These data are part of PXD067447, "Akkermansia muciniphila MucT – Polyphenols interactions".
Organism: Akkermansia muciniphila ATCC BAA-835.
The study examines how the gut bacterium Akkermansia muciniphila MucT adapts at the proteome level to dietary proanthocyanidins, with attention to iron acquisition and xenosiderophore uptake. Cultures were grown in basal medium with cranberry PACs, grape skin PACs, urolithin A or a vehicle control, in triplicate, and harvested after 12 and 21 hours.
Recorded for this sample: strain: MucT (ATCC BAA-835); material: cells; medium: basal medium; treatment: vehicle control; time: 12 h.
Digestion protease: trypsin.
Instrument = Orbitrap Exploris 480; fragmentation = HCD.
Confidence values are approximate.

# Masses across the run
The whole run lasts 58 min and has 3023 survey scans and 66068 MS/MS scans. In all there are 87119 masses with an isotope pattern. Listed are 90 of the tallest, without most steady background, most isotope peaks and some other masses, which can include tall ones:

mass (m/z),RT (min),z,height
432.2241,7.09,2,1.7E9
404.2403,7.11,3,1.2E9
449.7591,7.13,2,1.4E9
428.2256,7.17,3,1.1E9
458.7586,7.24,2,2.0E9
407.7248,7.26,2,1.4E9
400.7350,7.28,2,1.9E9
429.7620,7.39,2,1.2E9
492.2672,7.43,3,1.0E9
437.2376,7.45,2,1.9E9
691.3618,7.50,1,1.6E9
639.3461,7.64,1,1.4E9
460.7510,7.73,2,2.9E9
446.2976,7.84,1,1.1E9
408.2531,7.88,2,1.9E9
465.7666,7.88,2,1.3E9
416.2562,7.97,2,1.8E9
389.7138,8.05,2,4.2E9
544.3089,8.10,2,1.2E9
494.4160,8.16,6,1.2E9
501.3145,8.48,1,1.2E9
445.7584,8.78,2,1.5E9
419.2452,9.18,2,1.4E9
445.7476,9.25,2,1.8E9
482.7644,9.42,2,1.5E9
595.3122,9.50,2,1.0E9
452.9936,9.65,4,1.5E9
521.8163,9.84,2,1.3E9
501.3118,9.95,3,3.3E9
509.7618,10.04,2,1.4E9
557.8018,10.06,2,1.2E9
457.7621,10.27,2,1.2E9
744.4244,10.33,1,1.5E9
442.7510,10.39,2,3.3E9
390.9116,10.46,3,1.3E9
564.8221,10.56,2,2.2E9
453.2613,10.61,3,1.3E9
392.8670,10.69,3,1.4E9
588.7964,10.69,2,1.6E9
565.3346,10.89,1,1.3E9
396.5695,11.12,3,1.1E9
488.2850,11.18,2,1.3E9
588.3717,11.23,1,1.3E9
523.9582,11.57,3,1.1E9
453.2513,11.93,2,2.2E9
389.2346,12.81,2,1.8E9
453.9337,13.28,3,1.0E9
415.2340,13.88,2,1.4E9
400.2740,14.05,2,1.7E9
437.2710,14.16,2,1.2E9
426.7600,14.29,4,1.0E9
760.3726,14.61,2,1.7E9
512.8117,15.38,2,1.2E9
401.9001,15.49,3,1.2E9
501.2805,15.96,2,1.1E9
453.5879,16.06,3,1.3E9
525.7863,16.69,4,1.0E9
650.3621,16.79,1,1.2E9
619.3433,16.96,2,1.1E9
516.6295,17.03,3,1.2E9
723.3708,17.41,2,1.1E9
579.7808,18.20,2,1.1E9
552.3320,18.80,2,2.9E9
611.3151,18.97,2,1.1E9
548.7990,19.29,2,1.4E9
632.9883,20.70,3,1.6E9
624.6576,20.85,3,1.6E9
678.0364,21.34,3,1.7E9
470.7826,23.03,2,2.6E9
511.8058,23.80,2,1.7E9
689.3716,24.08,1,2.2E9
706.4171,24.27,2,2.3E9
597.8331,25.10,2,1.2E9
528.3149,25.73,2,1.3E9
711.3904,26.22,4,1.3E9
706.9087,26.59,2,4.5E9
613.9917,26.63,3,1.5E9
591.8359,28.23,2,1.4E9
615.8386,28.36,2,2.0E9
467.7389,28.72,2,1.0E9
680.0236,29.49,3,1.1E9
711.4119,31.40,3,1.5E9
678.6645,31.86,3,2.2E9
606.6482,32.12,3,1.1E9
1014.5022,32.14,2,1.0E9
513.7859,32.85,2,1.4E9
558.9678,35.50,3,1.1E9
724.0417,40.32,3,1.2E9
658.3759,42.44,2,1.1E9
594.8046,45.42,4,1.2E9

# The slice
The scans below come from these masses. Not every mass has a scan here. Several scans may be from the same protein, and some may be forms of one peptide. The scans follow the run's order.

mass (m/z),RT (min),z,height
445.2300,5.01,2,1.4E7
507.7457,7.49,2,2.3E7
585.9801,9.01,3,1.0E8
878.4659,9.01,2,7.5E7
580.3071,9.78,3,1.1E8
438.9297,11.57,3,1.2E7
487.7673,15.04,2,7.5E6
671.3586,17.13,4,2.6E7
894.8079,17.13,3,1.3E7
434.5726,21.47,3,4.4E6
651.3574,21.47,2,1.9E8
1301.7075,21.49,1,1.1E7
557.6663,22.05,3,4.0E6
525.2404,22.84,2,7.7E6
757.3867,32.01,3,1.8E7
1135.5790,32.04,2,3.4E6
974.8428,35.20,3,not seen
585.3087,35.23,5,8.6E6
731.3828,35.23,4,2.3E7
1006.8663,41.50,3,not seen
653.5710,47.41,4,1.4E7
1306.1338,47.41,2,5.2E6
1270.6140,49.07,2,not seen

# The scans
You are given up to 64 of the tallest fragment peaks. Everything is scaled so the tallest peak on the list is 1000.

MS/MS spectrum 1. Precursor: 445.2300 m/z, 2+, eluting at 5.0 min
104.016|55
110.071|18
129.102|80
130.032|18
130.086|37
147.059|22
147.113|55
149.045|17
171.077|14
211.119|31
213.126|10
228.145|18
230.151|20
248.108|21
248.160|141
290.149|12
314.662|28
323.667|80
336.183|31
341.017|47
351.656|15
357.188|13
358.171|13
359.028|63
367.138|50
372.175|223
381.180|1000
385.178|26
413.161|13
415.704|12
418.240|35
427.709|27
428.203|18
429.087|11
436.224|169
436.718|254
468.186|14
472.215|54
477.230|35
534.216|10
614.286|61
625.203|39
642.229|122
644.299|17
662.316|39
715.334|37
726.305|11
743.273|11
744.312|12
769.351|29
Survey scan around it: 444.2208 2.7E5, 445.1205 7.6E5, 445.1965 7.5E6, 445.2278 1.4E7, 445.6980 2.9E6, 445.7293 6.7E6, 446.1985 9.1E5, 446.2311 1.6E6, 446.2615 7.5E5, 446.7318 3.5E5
Candidate sequences:
1. AREDRDK | very likely, 95%
Source protein: Uncharacterized protein (Amuc_1473, B2UL22)
Matched peaks:
mz,ion
129.102,y1-H2O
130.086,y1-NH3
147.113,y1
211.119,b2-NH3
228.145,b2
314.662,b5^2+
357.188,b3
372.175,b6^2+
418.240,y3
436.224,p-H2O^2+
436.718,p-NH3^2+
472.215,b4
644.299,y5-H2O
662.316,y5

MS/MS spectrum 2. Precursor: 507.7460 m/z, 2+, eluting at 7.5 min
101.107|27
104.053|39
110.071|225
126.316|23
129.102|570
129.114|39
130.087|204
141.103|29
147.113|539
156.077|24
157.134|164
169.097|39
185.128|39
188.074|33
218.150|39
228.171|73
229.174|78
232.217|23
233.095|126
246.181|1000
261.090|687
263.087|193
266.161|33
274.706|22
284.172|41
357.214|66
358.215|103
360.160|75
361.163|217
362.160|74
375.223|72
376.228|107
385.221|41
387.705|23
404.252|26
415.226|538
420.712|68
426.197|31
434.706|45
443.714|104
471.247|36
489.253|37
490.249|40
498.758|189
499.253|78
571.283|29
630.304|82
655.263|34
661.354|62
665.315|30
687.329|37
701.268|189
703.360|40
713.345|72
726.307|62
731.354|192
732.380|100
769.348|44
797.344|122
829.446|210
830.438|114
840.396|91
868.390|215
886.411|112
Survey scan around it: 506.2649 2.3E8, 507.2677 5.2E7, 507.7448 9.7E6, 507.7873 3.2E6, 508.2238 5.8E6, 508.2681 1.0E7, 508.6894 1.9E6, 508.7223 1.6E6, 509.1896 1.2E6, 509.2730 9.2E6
Candidate sequences:
1. [Gln->pyro-Glu]-QEEREAAAK | near certain, 98%
Source protein: Uncharacterized protein (Amuc_1473, B2UL22)
Matched peaks:
mz,ion
101.107,K immonium
129.102,y1-H2O
129.114,R immonium
130.087,y1-NH3
147.113,y1
218.150,y2
387.705,y7^2+
443.714,y8-NH3^2+
471.247,y5-H2O
655.263,b5
726.307,b6
769.348,a7
797.344,b7
868.390,b8
886.411,y8-NH3

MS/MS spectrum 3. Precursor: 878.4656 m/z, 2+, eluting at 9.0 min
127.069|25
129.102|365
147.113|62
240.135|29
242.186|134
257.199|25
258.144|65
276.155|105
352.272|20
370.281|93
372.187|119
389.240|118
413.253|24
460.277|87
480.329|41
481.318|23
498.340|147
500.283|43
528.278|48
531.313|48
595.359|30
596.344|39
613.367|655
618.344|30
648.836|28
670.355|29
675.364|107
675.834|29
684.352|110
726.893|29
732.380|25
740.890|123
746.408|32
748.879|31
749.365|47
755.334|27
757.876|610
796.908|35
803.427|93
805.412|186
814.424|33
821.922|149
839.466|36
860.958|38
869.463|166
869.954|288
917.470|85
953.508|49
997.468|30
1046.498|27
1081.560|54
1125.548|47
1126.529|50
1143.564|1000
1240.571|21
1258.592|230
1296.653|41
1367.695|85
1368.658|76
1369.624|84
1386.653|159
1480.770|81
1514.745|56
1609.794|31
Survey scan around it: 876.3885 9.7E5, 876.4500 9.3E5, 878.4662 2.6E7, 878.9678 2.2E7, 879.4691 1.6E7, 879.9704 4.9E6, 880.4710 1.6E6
Candidate sequences:
1. LKKQDPENGAGSAALEK | near certain, 99%
Source protein: Uncharacterized protein (Amuc_1473, B2UL22)
Matched peaks:
mz,ion
129.102,y1-H2O
147.113,y1
242.186,b2
257.199,internal-KK
258.144,y2-H2O
276.155,y2
352.272,b3-H2O
370.281,b3
372.187,internal-KQD
389.240,y3
460.277,y4
480.329,b4-H2O
481.318,b4-NH3
498.340,b4
500.283,internal-KKQD
531.313,y5
595.359,b5-H2O
596.344,b5-NH3
613.367,b5
618.344,y6
648.836,b13^2+
675.364,y7
675.834,b14-NH3^2+
684.352,b14^2+
732.380,b15-NH3^2+
740.890,b15^2+
746.408,y8
749.365,y15-NH3^2+
757.876,y15^2+
803.427,y9
805.412,b16^2+
821.922,y16^2+
839.466,b7
869.463,p-H2O^2+
869.954,p-NH3^2+
917.470,y10
953.508,b8
1081.560,b10
1125.548,y12-H2O
1126.529,y12-NH3
1143.564,y12
1240.571,y13-H2O
1258.592,y13
1296.653,b13
1367.695,b14
1369.624,y14-NH3
1386.653,y14
1480.770,b15
1514.745,y15

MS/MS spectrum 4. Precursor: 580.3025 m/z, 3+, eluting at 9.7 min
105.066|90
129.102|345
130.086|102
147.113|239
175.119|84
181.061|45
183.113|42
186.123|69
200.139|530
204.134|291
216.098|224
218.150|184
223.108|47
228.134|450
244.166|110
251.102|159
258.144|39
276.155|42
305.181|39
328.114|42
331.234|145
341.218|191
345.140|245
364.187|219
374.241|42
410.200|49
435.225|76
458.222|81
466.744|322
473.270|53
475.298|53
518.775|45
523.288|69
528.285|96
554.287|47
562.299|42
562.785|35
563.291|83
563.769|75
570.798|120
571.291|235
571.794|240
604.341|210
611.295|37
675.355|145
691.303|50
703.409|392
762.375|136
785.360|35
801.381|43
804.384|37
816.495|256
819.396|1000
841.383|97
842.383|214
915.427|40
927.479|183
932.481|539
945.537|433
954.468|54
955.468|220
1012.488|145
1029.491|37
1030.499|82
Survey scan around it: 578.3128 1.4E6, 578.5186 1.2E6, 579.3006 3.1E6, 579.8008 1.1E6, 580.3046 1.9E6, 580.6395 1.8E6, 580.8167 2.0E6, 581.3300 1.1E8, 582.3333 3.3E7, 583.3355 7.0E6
Candidate sequences:
1. LKKQDPEN[Ammonia-loss]GAGSAALEK | long shot, 35%
Source protein: Uncharacterized protein (Amuc_1473, B2UL22), if the peptide is right
Matched peaks:
mz,ion
129.102,y1-H2O
130.086,y1-NH3
147.113,y1
258.144,y2-H2O
276.155,y2
563.769,y12^2+
675.355,y7
1029.491,y11

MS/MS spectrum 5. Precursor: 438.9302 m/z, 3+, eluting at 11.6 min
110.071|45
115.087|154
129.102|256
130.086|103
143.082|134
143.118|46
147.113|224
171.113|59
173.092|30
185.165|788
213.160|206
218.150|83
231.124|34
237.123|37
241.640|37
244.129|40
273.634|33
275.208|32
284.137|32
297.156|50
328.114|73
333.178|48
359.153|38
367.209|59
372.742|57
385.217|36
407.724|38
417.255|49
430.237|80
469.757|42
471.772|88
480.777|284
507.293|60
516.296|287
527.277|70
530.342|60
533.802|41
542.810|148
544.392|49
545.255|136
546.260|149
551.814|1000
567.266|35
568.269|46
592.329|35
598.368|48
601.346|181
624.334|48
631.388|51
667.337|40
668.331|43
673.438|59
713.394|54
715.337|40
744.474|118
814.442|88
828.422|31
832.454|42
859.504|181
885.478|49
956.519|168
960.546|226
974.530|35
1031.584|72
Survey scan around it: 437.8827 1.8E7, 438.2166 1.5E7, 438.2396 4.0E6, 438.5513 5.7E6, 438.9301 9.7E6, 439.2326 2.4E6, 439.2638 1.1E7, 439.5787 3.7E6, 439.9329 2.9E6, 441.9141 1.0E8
Candidate sequences:
1. LVAATDAERLKK | near certain, 99%
Source protein: Uncharacterized protein (Amuc_1473, B2UL22)
Matched peaks:
mz,ion
115.087,internal-AA-CO
129.102,y1-H2O
130.086,y1-NH3
143.082,internal-AA
143.118,internal-VA-CO
147.113,y1
171.113,internal-VA
173.092,internal-AT
185.165,a2
213.160,b2
244.129,internal-AAT
275.208,y2
359.153,internal-AATD
372.742,y6^2+
471.772,y8-H2O^2+
480.777,y8^2+
507.293,y9-H2O^2+
516.296,y9^2+
542.810,y10-H2O^2+
544.392,y4
551.814,y10^2+
601.346,y11^2+
624.334,b7-H2O
673.438,y5
744.474,y6
859.504,y7
960.546,y8
1031.584,y9

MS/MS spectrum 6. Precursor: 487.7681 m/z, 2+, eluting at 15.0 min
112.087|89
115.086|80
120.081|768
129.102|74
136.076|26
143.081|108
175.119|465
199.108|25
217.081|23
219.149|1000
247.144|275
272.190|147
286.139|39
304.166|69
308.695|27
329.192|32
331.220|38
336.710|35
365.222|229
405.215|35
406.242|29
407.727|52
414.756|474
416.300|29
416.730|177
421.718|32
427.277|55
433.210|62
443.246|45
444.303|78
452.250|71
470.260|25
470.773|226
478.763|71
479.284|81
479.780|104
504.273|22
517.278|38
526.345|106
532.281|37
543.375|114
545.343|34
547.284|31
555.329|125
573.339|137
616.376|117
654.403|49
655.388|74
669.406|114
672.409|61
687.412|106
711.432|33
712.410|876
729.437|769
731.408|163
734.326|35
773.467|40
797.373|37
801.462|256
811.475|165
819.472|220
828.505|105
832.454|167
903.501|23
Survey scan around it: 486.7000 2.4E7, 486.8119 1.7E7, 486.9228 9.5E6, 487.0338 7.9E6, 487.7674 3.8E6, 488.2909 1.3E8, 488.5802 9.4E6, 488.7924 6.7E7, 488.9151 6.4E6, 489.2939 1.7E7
Candidate sequences:
1. AATDAERLK | very likely, 90%
Source protein: Uncharacterized protein (Amuc_1473, B2UL22)
Matched peaks:
mz,ion
112.087,R-NH3 immonium
115.086,a2
129.102,y1-H2O
143.081,b2
308.695,y5^2+
407.727,y7-H2O^2+
416.300,y3
416.730,y7^2+
443.246,y8-H2O^2+
452.250,y8^2+
478.763,p-H2O^2+
545.343,y4
616.376,y5
731.408,y6
832.454,y7
903.501,y8

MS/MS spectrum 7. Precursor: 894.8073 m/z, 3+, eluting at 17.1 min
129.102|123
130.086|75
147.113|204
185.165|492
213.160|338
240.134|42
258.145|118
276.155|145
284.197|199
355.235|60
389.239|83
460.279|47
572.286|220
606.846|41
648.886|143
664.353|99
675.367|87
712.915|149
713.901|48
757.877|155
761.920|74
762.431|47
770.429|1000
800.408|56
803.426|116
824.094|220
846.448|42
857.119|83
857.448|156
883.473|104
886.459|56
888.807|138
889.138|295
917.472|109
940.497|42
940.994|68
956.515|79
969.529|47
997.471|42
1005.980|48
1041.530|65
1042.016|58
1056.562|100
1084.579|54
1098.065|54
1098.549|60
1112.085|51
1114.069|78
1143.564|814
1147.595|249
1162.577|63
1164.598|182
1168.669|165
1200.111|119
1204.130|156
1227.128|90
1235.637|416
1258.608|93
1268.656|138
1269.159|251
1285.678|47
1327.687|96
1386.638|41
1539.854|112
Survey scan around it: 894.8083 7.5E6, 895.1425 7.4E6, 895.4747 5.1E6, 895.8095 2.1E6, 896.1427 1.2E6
Against scan 3, the neutral mass is about 926.48 Da heavier. Shared peaks include that scan's y3, y4, y7, y9, y10, y12, y14 and y15^2+. Moved by the same mass, divided by the ion's charge: that scan's b2 to 1168.669 (b11 here), b5 to 1539.854 (b14 here), b14^2+ to 1147.595 (b23^2+ here), b15^2+ to 1204.130 (b24^2+ here), b16^2+ to 1268.656 (b25^2+ here).
Candidate sequences:
1. LVAATDAERLKKQDPENGAGSAALEK | near certain, 99%
Source protein: Uncharacterized protein (Amuc_1473, B2UL22)
Matched peaks:
mz,ion
129.102,y1-H2O
130.086,y1-NH3
147.113,y1
185.165,a2
213.160,b2
258.145,y2-H2O
276.155,y2
284.197,b3
355.235,b4
389.239,y3
460.279,y4
572.286,y12^2+
648.886,b12^2+
675.367,y7
712.915,b13^2+
757.877,y15^2+
761.920,b14-NH3^2+
770.429,b14^2+
800.408,y23^3+
803.426,y9
824.094,y24^3+
883.473,b16^2+
888.807,p-H2O^3+
889.138,p-NH3^3+
917.472,y10
940.497,b17^2+
940.994,b17^2+ iso1
956.515,y18^2+
1056.562,y20^2+
1114.069,y21^2+
1143.564,y12
1147.595,b23^2+
1164.598,y22^2+
1168.669,b11
1200.111,y23^2+
1204.130,b24^2+
1227.128,y24-NH3^2+
1235.637,y24^2+
1268.656,b25^2+
1269.159,b25^2+ iso1
1386.638,y14
1539.854,b14

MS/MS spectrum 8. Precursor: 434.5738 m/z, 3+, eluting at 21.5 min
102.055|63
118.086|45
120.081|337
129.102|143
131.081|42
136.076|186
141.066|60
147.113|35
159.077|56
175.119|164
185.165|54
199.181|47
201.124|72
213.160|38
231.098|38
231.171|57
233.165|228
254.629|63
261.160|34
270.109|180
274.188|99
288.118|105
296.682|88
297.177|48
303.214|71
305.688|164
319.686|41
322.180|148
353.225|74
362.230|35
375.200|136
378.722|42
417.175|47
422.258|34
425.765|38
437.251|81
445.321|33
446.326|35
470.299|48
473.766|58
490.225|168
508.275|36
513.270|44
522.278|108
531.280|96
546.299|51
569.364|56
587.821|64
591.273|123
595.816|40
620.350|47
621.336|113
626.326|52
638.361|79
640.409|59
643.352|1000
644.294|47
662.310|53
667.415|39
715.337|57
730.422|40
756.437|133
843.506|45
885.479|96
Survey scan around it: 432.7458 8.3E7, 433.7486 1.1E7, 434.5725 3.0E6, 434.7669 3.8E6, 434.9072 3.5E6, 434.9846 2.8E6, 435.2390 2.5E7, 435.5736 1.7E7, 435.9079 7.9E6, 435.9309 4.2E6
Candidate sequences:
1. DLKLVAATDAER | near certain, 99%
Source protein: Uncharacterized protein (Amuc_1473, B2UL22)
Matched peaks:
mz,ion
102.055,E immonium
175.119,y1
201.124,a2
375.200,y3
470.299,b4
490.225,y4
569.364,b5
591.273,y5
640.409,b6
644.294,y6-H2O
662.310,y6
715.337,y7-H2O
Looks chimeric with: LFGTEIPNEKR (3+, m/z 435.24): b2 261.160, y2 303.214, y4 546.299, y5 643.352, y6 756.437, y7 885.479

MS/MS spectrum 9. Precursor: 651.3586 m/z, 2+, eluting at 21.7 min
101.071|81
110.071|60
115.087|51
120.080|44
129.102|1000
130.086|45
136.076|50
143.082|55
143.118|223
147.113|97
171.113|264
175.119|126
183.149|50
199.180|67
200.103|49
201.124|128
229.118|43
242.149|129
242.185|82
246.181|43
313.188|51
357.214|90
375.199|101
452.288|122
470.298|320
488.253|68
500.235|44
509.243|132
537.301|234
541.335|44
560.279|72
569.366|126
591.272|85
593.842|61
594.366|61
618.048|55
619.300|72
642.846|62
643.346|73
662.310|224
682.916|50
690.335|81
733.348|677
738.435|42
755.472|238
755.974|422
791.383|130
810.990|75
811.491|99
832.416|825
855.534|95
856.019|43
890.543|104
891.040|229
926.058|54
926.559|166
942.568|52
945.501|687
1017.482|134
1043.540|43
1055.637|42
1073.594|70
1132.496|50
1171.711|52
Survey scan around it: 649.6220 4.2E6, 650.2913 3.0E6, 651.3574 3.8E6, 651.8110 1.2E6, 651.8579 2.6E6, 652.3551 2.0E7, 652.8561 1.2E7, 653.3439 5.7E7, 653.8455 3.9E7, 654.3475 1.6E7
The same neutral mass as scan 8, in a different charge state and at about the same time. The peaks in common include scan 8's b4, b5, y1, y3, y5 and y6.
Candidate sequences:
1. DLKLVAATDAER | near certain, 99%
Source protein: Uncharacterized protein (Amuc_1473, B2UL22)
Matched peaks:
mz,ion
115.087,internal-AA-CO
143.082,internal-AA
175.119,y1
201.124,a2
229.118,b2
242.149,internal-VAA
242.185,internal-LK
357.214,b3
375.199,y3
452.288,b4-H2O
470.298,b4
537.301,y10^2+
569.366,b5
591.272,y5
593.842,y11^2+
642.846,p-NH3^2+
643.346,p-NH3^2+ iso1
662.310,y6
733.348,y7
832.416,y8
945.501,y9
1073.594,y10
Looks chimeric with: GIDPETAMAGANR (2+, m/z 651.81): b2 171.113, y6 619.300, y7 690.335, y8 791.383, y10 1017.482

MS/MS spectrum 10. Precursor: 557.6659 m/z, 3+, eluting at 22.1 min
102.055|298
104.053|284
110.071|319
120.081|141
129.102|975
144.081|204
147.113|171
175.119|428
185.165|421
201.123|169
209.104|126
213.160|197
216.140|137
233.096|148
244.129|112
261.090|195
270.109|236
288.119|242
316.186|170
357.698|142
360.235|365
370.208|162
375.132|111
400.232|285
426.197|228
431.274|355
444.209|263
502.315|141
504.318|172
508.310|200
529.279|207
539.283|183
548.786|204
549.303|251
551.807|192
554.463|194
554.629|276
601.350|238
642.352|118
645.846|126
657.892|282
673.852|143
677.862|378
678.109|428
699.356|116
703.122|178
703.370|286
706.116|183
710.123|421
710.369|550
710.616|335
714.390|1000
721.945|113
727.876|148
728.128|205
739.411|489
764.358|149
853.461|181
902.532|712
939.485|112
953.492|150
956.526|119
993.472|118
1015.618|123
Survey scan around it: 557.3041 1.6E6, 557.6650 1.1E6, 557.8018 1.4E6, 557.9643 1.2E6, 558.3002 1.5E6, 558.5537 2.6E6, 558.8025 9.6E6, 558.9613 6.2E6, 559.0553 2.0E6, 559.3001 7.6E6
Candidate sequences:
1. DLKLVAATDAERLKK | very likely, 90%
Source protein: Uncharacterized protein (Amuc_1473, B2UL22)
Matched peaks:
mz,ion
102.055,E immonium
129.102,y1-H2O
147.113,y1
201.123,a2
601.350,y11^2+
642.352,b12^2+
657.892,y12^2+
721.945,y13^2+

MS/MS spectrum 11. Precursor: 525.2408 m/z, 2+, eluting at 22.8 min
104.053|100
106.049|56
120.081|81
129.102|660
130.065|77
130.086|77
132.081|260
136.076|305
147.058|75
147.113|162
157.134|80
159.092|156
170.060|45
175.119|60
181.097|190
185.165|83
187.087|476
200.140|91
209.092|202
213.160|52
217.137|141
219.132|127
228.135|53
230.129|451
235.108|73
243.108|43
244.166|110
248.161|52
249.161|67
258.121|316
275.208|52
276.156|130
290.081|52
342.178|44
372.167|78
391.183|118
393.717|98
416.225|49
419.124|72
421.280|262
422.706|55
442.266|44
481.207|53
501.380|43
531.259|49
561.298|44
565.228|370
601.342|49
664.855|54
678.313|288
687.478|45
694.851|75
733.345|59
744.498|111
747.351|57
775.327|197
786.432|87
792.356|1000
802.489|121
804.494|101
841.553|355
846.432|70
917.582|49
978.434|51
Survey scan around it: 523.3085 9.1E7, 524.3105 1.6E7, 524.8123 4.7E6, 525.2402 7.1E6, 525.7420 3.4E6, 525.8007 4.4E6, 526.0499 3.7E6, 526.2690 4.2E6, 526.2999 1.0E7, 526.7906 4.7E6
Candidate sequences:
1. AWNLC[Propionamide]DEK | very likely, 90%
Source protein: Uncharacterized protein (Amuc_1473, B2UL22)
Matched peaks:
mz,ion
129.102,y1-H2O
130.086,y1-NH3
147.113,y1
159.092,W immonium
230.129,a2
258.121,b2
276.156,y2
372.167,b3
391.183,y3
419.124,internal-C[Propionamide]DE
481.207,y7-NH3^2+
565.228,y4
678.313,y5
775.327,y6-NH3
792.356,y6
978.434,y7

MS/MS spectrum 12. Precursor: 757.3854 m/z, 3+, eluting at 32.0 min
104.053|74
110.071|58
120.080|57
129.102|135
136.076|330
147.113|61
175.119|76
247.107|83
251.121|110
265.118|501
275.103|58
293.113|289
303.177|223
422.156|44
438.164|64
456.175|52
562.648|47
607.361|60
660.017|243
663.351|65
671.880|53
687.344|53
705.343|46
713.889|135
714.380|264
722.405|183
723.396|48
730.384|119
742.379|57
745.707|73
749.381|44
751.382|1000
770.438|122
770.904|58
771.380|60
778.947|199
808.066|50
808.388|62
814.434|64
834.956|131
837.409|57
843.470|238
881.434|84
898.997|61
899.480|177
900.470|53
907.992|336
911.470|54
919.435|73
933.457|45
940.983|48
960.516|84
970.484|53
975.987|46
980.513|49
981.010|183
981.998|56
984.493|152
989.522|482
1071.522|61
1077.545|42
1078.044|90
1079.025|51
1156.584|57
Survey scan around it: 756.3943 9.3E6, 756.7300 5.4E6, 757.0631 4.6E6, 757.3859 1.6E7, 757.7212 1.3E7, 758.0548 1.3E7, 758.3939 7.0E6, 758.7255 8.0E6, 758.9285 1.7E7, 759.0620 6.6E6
Candidate sequences:
1. EYYEELTETVRVGLREQR | near certain, 99%
Source protein: Uncharacterized protein (Amuc_1473, B2UL22)
Matched peaks:
mz,ion
136.076,Y immonium
175.119,y1
265.118,a2
275.103,b2-H2O
293.113,b2
303.177,y2
422.156,internal-YEE
438.164,b3-H2O
456.175,b3
607.361,y10^2+
660.017,y16^3+
671.880,y11^2+
713.889,y12-NH3^2+
722.405,y12^2+
751.382,p-H2O^3+
770.438,y13-NH3^2+
778.947,y13^2+
834.956,y14-NH3^2+
843.470,y14^2+
899.480,y15-NH3^2+
907.992,y15^2+
980.513,y16-H2O^2+
981.010,y16-NH3^2+
984.493,b16^2+
989.522,y16^2+

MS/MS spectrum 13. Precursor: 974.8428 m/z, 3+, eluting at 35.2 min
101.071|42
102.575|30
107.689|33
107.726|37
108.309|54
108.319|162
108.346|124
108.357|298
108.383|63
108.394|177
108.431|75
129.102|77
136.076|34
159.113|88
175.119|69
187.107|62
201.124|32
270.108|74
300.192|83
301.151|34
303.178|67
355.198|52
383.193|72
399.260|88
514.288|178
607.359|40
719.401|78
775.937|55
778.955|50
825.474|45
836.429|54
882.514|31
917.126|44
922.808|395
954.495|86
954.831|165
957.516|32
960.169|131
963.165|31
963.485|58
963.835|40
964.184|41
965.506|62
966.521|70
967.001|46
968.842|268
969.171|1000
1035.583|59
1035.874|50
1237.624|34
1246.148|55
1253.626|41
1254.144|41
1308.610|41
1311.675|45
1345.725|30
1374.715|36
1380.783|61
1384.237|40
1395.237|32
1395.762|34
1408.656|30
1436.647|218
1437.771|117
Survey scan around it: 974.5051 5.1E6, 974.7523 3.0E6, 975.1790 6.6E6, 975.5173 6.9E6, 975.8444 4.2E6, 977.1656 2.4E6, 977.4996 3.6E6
Compared with scan 12, this peptide measures about 652.37 Da heavier. Shared peaks include scan 12's y1, y2, y10^2+ and y13^2+.
Candidate sequences:
1. TAQVPREYYEELTETVRVGLREQR | very likely, 90%
Source protein: Uncharacterized protein (Amuc_1473, B2UL22)
Matched peaks:
mz,ion
101.071,Q immonium
136.076,Y immonium
175.119,y1
301.151,b3
303.178,y2
383.193,b4-NH3
607.359,y10^2+
778.955,y13^2+
968.842,p-H2O^3+
969.171,p-NH3^3+
1237.624,b21-NH3^2+
1246.148,b21^2+
1253.626,y20-NH3^2+
1311.675,y21^2+
1374.715,b23^2+

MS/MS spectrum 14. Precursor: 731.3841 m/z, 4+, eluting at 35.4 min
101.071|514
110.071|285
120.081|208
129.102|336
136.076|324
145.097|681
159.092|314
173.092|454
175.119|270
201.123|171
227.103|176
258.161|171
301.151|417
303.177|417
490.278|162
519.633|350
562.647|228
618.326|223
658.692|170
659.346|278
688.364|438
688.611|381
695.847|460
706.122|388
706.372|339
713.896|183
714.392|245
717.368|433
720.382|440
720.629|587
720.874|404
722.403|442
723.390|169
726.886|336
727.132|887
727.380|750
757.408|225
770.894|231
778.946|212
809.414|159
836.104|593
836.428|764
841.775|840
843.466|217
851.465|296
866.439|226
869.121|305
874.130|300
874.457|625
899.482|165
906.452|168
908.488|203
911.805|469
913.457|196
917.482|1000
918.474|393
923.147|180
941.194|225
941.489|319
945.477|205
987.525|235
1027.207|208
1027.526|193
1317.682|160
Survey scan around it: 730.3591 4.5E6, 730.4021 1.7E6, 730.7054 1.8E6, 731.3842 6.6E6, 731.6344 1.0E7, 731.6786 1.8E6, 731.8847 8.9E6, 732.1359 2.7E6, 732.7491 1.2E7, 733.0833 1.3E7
Same neutral mass as scan 13, in a different charge state and at about the same time. Recurring here: that scan's b3, y1, y2 and y13^2+.
Candidate sequences:
1. TAQVPREYYEELTETVRVGLREQR | very likely, 90%
Source protein: Uncharacterized protein (Amuc_1473, B2UL22)
Matched peaks:
mz,ion
101.071,Q immonium
136.076,Y immonium
145.097,a2
173.092,b2
175.119,y1
301.151,b3
303.177,y2
519.633,y13^3+
562.647,y14^3+
688.364,y22^4+
688.611,y22^4+ iso1
706.122,y23^4+
706.372,y23^4+ iso1
713.896,y12-NH3^2+
714.392,y12-NH3^2+ iso1
722.403,y12^2+
727.132,p-NH3^4+
727.380,p-NH3^4+ iso1
778.946,y13^2+
809.414,y19^3+
841.775,y20^3+
843.466,y14^2+
899.482,y15-NH3^2+
917.482,y22^3+
945.477,b8

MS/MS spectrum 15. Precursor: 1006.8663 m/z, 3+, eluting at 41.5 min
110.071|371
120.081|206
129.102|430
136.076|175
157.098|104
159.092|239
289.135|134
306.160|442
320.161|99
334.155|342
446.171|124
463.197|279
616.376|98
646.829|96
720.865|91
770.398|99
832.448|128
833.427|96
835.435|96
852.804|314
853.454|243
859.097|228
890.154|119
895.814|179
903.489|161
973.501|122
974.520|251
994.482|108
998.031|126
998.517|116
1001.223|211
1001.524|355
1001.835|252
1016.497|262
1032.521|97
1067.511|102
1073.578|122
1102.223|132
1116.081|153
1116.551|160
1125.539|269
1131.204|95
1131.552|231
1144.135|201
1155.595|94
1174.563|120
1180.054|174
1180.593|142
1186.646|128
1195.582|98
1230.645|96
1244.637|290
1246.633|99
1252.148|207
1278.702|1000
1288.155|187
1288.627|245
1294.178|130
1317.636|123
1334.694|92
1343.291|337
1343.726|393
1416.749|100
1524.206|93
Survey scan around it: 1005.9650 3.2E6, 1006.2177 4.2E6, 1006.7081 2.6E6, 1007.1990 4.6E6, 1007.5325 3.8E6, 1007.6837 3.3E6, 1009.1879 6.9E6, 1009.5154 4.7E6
Relative to scan 6, this peptide measures about 2044.06 Da heavier. The peaks in common include that scan's y5, y7 and y8.
Candidate sequences:
1. WFEPTAGSLEAMRDLKLVAATDAERLK | very likely, 90%
Source protein: Uncharacterized protein (Amuc_1473, B2UL22)
Matched peaks:
mz,ion
120.081,F immonium
129.102,y1-H2O
159.092,W immonium
306.160,a2
334.155,b2
463.197,b3
616.376,y5
832.448,y7
895.814,y25^3+
903.489,y8
973.501,b17^2+
974.520,y9
1073.578,y10
1144.135,y21^2+
1278.702,y24^2+
1334.694,y25-NH3^2+
1416.749,y26^2+

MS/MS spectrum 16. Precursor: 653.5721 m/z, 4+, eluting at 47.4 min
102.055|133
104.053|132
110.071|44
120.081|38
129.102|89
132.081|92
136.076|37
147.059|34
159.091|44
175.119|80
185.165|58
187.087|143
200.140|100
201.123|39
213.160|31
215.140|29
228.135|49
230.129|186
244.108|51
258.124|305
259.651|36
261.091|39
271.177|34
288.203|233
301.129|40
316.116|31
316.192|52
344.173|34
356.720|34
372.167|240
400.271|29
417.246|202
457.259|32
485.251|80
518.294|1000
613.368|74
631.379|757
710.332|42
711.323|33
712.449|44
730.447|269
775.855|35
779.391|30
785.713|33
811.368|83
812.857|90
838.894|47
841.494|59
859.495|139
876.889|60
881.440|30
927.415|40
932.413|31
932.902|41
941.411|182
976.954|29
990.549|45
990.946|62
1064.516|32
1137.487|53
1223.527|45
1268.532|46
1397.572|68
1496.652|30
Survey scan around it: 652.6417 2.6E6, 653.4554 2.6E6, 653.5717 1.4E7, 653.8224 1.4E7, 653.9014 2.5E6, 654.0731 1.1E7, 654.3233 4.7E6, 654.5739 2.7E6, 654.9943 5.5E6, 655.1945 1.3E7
Candidate sequences:
1. AWNLC[Propionamide]DEKKFDEAMEVLTELR | likely, 70%
Source protein: Uncharacterized protein (Amuc_1473, B2UL22), if the peptide is right
Matched peaks:
mz,ion
102.055,E immonium
104.053,M immonium
120.081,F immonium
159.091,W immonium
175.119,y1
185.165,internal-VL-CO
200.140,internal-NL-CO
213.160,internal-VL
215.140,internal-LT
228.135,internal-NL
230.129,a2
258.124,b2
259.651,y4^2+
261.091,internal-ME
271.177,y2-NH3
288.203,y2
301.129,internal-WN
316.116,internal-DEA
316.192,y5^2+
344.173,a3
356.720,y6-H2O^2+
372.167,b3
417.246,y3
457.259,a4
485.251,b4
518.294,y4
613.368,y5-H2O
631.379,y5
711.323,b11^2+
730.447,y6
775.855,b12^2+
811.368,b13^2+
859.495,y7
876.889,b14^2+
932.413,b15-H2O^2+
932.902,b15-NH3^2+
941.411,b15^2+
990.946,b16^2+

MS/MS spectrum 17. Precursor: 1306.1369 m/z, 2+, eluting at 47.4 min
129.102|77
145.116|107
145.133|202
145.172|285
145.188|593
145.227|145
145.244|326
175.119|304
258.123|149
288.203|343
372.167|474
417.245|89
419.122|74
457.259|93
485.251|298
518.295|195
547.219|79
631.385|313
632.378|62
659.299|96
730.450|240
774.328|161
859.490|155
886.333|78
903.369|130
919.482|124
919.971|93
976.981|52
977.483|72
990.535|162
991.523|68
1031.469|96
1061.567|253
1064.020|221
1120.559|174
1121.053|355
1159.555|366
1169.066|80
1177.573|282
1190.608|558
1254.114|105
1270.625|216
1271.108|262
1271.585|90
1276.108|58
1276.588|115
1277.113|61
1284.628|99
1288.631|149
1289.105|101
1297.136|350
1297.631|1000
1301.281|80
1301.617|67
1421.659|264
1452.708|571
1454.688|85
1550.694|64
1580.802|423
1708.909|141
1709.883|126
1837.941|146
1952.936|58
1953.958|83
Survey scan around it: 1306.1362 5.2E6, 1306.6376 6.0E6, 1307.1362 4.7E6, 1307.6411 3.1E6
Against scan 11, the neutral mass is about 1561.79 Da heavier. Recurring here: that scan's b2 and b3. Shifted by that mass: scan 11's y1 to 1708.909 (y14 here), y2 to 1837.941 (y15 here), y3 to 1952.936 (y16 here).
Candidate sequences:
1. AWNLC[Propionamide]DEKKFDEAMEVLTELR | very likely, 90%
Source protein: Uncharacterized protein (Amuc_1473, B2UL22)
Matched peaks:
mz,ion
175.119,y1
258.123,b2
288.203,y2
372.167,b3
417.245,y3
419.122,internal-C[Propionamide]DE
457.259,a4
485.251,b4
518.295,y4
547.219,internal-C[Propionamide]DEK
631.385,y5
659.299,b5
730.450,y6
774.328,b6
859.490,y7
886.333,b7-NH3
903.369,b7
919.482,y15^2+
976.981,y16^2+
977.483,y16^2+ iso1
990.535,y8
1031.469,b8
1061.567,y9
1064.020,y17^2+
1120.559,y18^2+
1121.053,y18^2+ iso1
1159.555,b9
1169.066,y19-NH3^2+
1177.573,y19^2+
1190.608,y10
1270.625,y20^2+
1288.631,b10-H2O
1297.136,p-H2O^2+
1297.631,p-NH3^2+
1421.659,b11
1452.708,y12
1550.694,b12
1580.802,y13
1708.909,y14
1837.941,y15
1952.936,y16

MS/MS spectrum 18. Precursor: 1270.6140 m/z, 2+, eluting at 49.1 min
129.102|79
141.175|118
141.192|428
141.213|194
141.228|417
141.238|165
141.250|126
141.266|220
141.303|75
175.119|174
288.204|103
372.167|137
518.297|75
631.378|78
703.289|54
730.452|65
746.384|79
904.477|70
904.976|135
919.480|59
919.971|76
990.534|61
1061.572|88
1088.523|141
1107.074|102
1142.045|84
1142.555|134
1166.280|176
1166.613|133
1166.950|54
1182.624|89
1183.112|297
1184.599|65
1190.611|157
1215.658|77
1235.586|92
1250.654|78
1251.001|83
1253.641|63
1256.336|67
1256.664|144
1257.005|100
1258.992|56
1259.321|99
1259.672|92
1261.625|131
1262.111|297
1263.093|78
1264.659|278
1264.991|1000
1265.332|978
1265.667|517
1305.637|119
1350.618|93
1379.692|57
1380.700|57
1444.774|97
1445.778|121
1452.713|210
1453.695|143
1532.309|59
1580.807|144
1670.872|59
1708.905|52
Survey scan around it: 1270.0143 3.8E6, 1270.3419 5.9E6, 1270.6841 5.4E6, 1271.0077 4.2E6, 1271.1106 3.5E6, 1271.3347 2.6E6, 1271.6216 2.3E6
Against scan 17, this peptide measures about 71.05 Da lighter. The peaks in common include scan 17's y6, y8, y9, y10, y12, y13, y14 and y15^2+. Moved by the same mass, divided by the ion's charge: scan 17's b6 to 703.289, b9 to 1088.523, b11 to 1350.618, y19^2+ to 1142.045.
Candidate sequences:
1. AWNLCDEKKFDEAMEVLTELR | near certain, 99%
Source protein: Uncharacterized protein (Amuc_1473, B2UL22)
Matched peaks:
mz,ion
175.119,y1
288.204,y2
372.167,b3
518.297,y4
631.378,y5
703.289,b6
730.452,y6
919.480,y15^2+
990.534,y8
1061.572,y9
1088.523,b9
1142.045,y19^2+
1142.555,y19^2+ iso1
1190.611,y10
1235.586,b10
1261.625,p-H2O^2+
1262.111,p-NH3^2+
1305.637,y11
1350.618,b11
1452.713,y12
1580.807,y13
1708.905,y14

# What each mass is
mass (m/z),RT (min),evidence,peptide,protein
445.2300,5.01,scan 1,AREDRDK,Uncharacterized protein (B2UL22)
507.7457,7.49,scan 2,[Gln->pyro-Glu]-QEEREAAAK,Uncharacterized protein (B2UL22)
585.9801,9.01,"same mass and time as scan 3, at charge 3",LKKQDPENGAGSAALEK,Uncharacterized protein (B2UL22)
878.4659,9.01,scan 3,LKKQDPENGAGSAALEK,Uncharacterized protein (B2UL22)
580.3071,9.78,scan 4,LKKQDPEN[Ammonia-loss]GAGSAALEK (only a guess),"Uncharacterized protein (B2UL22), if the peptide is right"
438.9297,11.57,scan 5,LVAATDAERLKK,Uncharacterized protein (B2UL22)
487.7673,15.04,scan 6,AATDAERLK,Uncharacterized protein (B2UL22)
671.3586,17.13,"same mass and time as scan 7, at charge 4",LVAATDAERLKKQDPENGAGSAALEK,Uncharacterized protein (B2UL22)
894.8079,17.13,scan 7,LVAATDAERLKKQDPENGAGSAALEK,Uncharacterized protein (B2UL22)
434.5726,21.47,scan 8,DLKLVAATDAER,Uncharacterized protein (B2UL22)
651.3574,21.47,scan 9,DLKLVAATDAER,Uncharacterized protein (B2UL22)
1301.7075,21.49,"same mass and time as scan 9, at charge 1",DLKLVAATDAER,Uncharacterized protein (B2UL22)
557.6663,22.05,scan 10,DLKLVAATDAERLKK,Uncharacterized protein (B2UL22)
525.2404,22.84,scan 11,AWNLC[Propionamide]DEK,Uncharacterized protein (B2UL22)
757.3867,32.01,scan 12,EYYEELTETVRVGLREQR,Uncharacterized protein (B2UL22)
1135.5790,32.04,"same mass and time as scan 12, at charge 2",EYYEELTETVRVGLREQR,Uncharacterized protein (B2UL22)
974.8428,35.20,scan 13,TAQVPREYYEELTETVRVGLREQR,Uncharacterized protein (B2UL22)
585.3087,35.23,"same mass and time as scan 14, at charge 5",TAQVPREYYEELTETVRVGLREQR,Uncharacterized protein (B2UL22)
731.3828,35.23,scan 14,TAQVPREYYEELTETVRVGLREQR,Uncharacterized protein (B2UL22)
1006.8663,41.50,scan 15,WFEPTAGSLEAMRDLKLVAATDAERLK,Uncharacterized protein (B2UL22)
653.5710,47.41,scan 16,AWNLC[Propionamide]DEKKFDEAMEVLTELR (uncertain),"Uncharacterized protein (B2UL22), if the peptide is right"
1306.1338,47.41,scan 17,AWNLC[Propionamide]DEKKFDEAMEVLTELR,Uncharacterized protein (B2UL22)
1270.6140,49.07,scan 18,AWNLCDEKKFDEAMEVLTELR,Uncharacterized protein (B2UL22)

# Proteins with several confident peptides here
- Scans 1, 2, 3, 5, 6, 7, 8, 9, 10, 11, 12, 13, 14, 15, 17 and 18: 13 peptides of Uncharacterized protein (Amuc_1473, B2UL22). These scans cover residues 287-373, 387-393 and 396-404 of its 408 residues. Scans 4 and 16 may belong here too.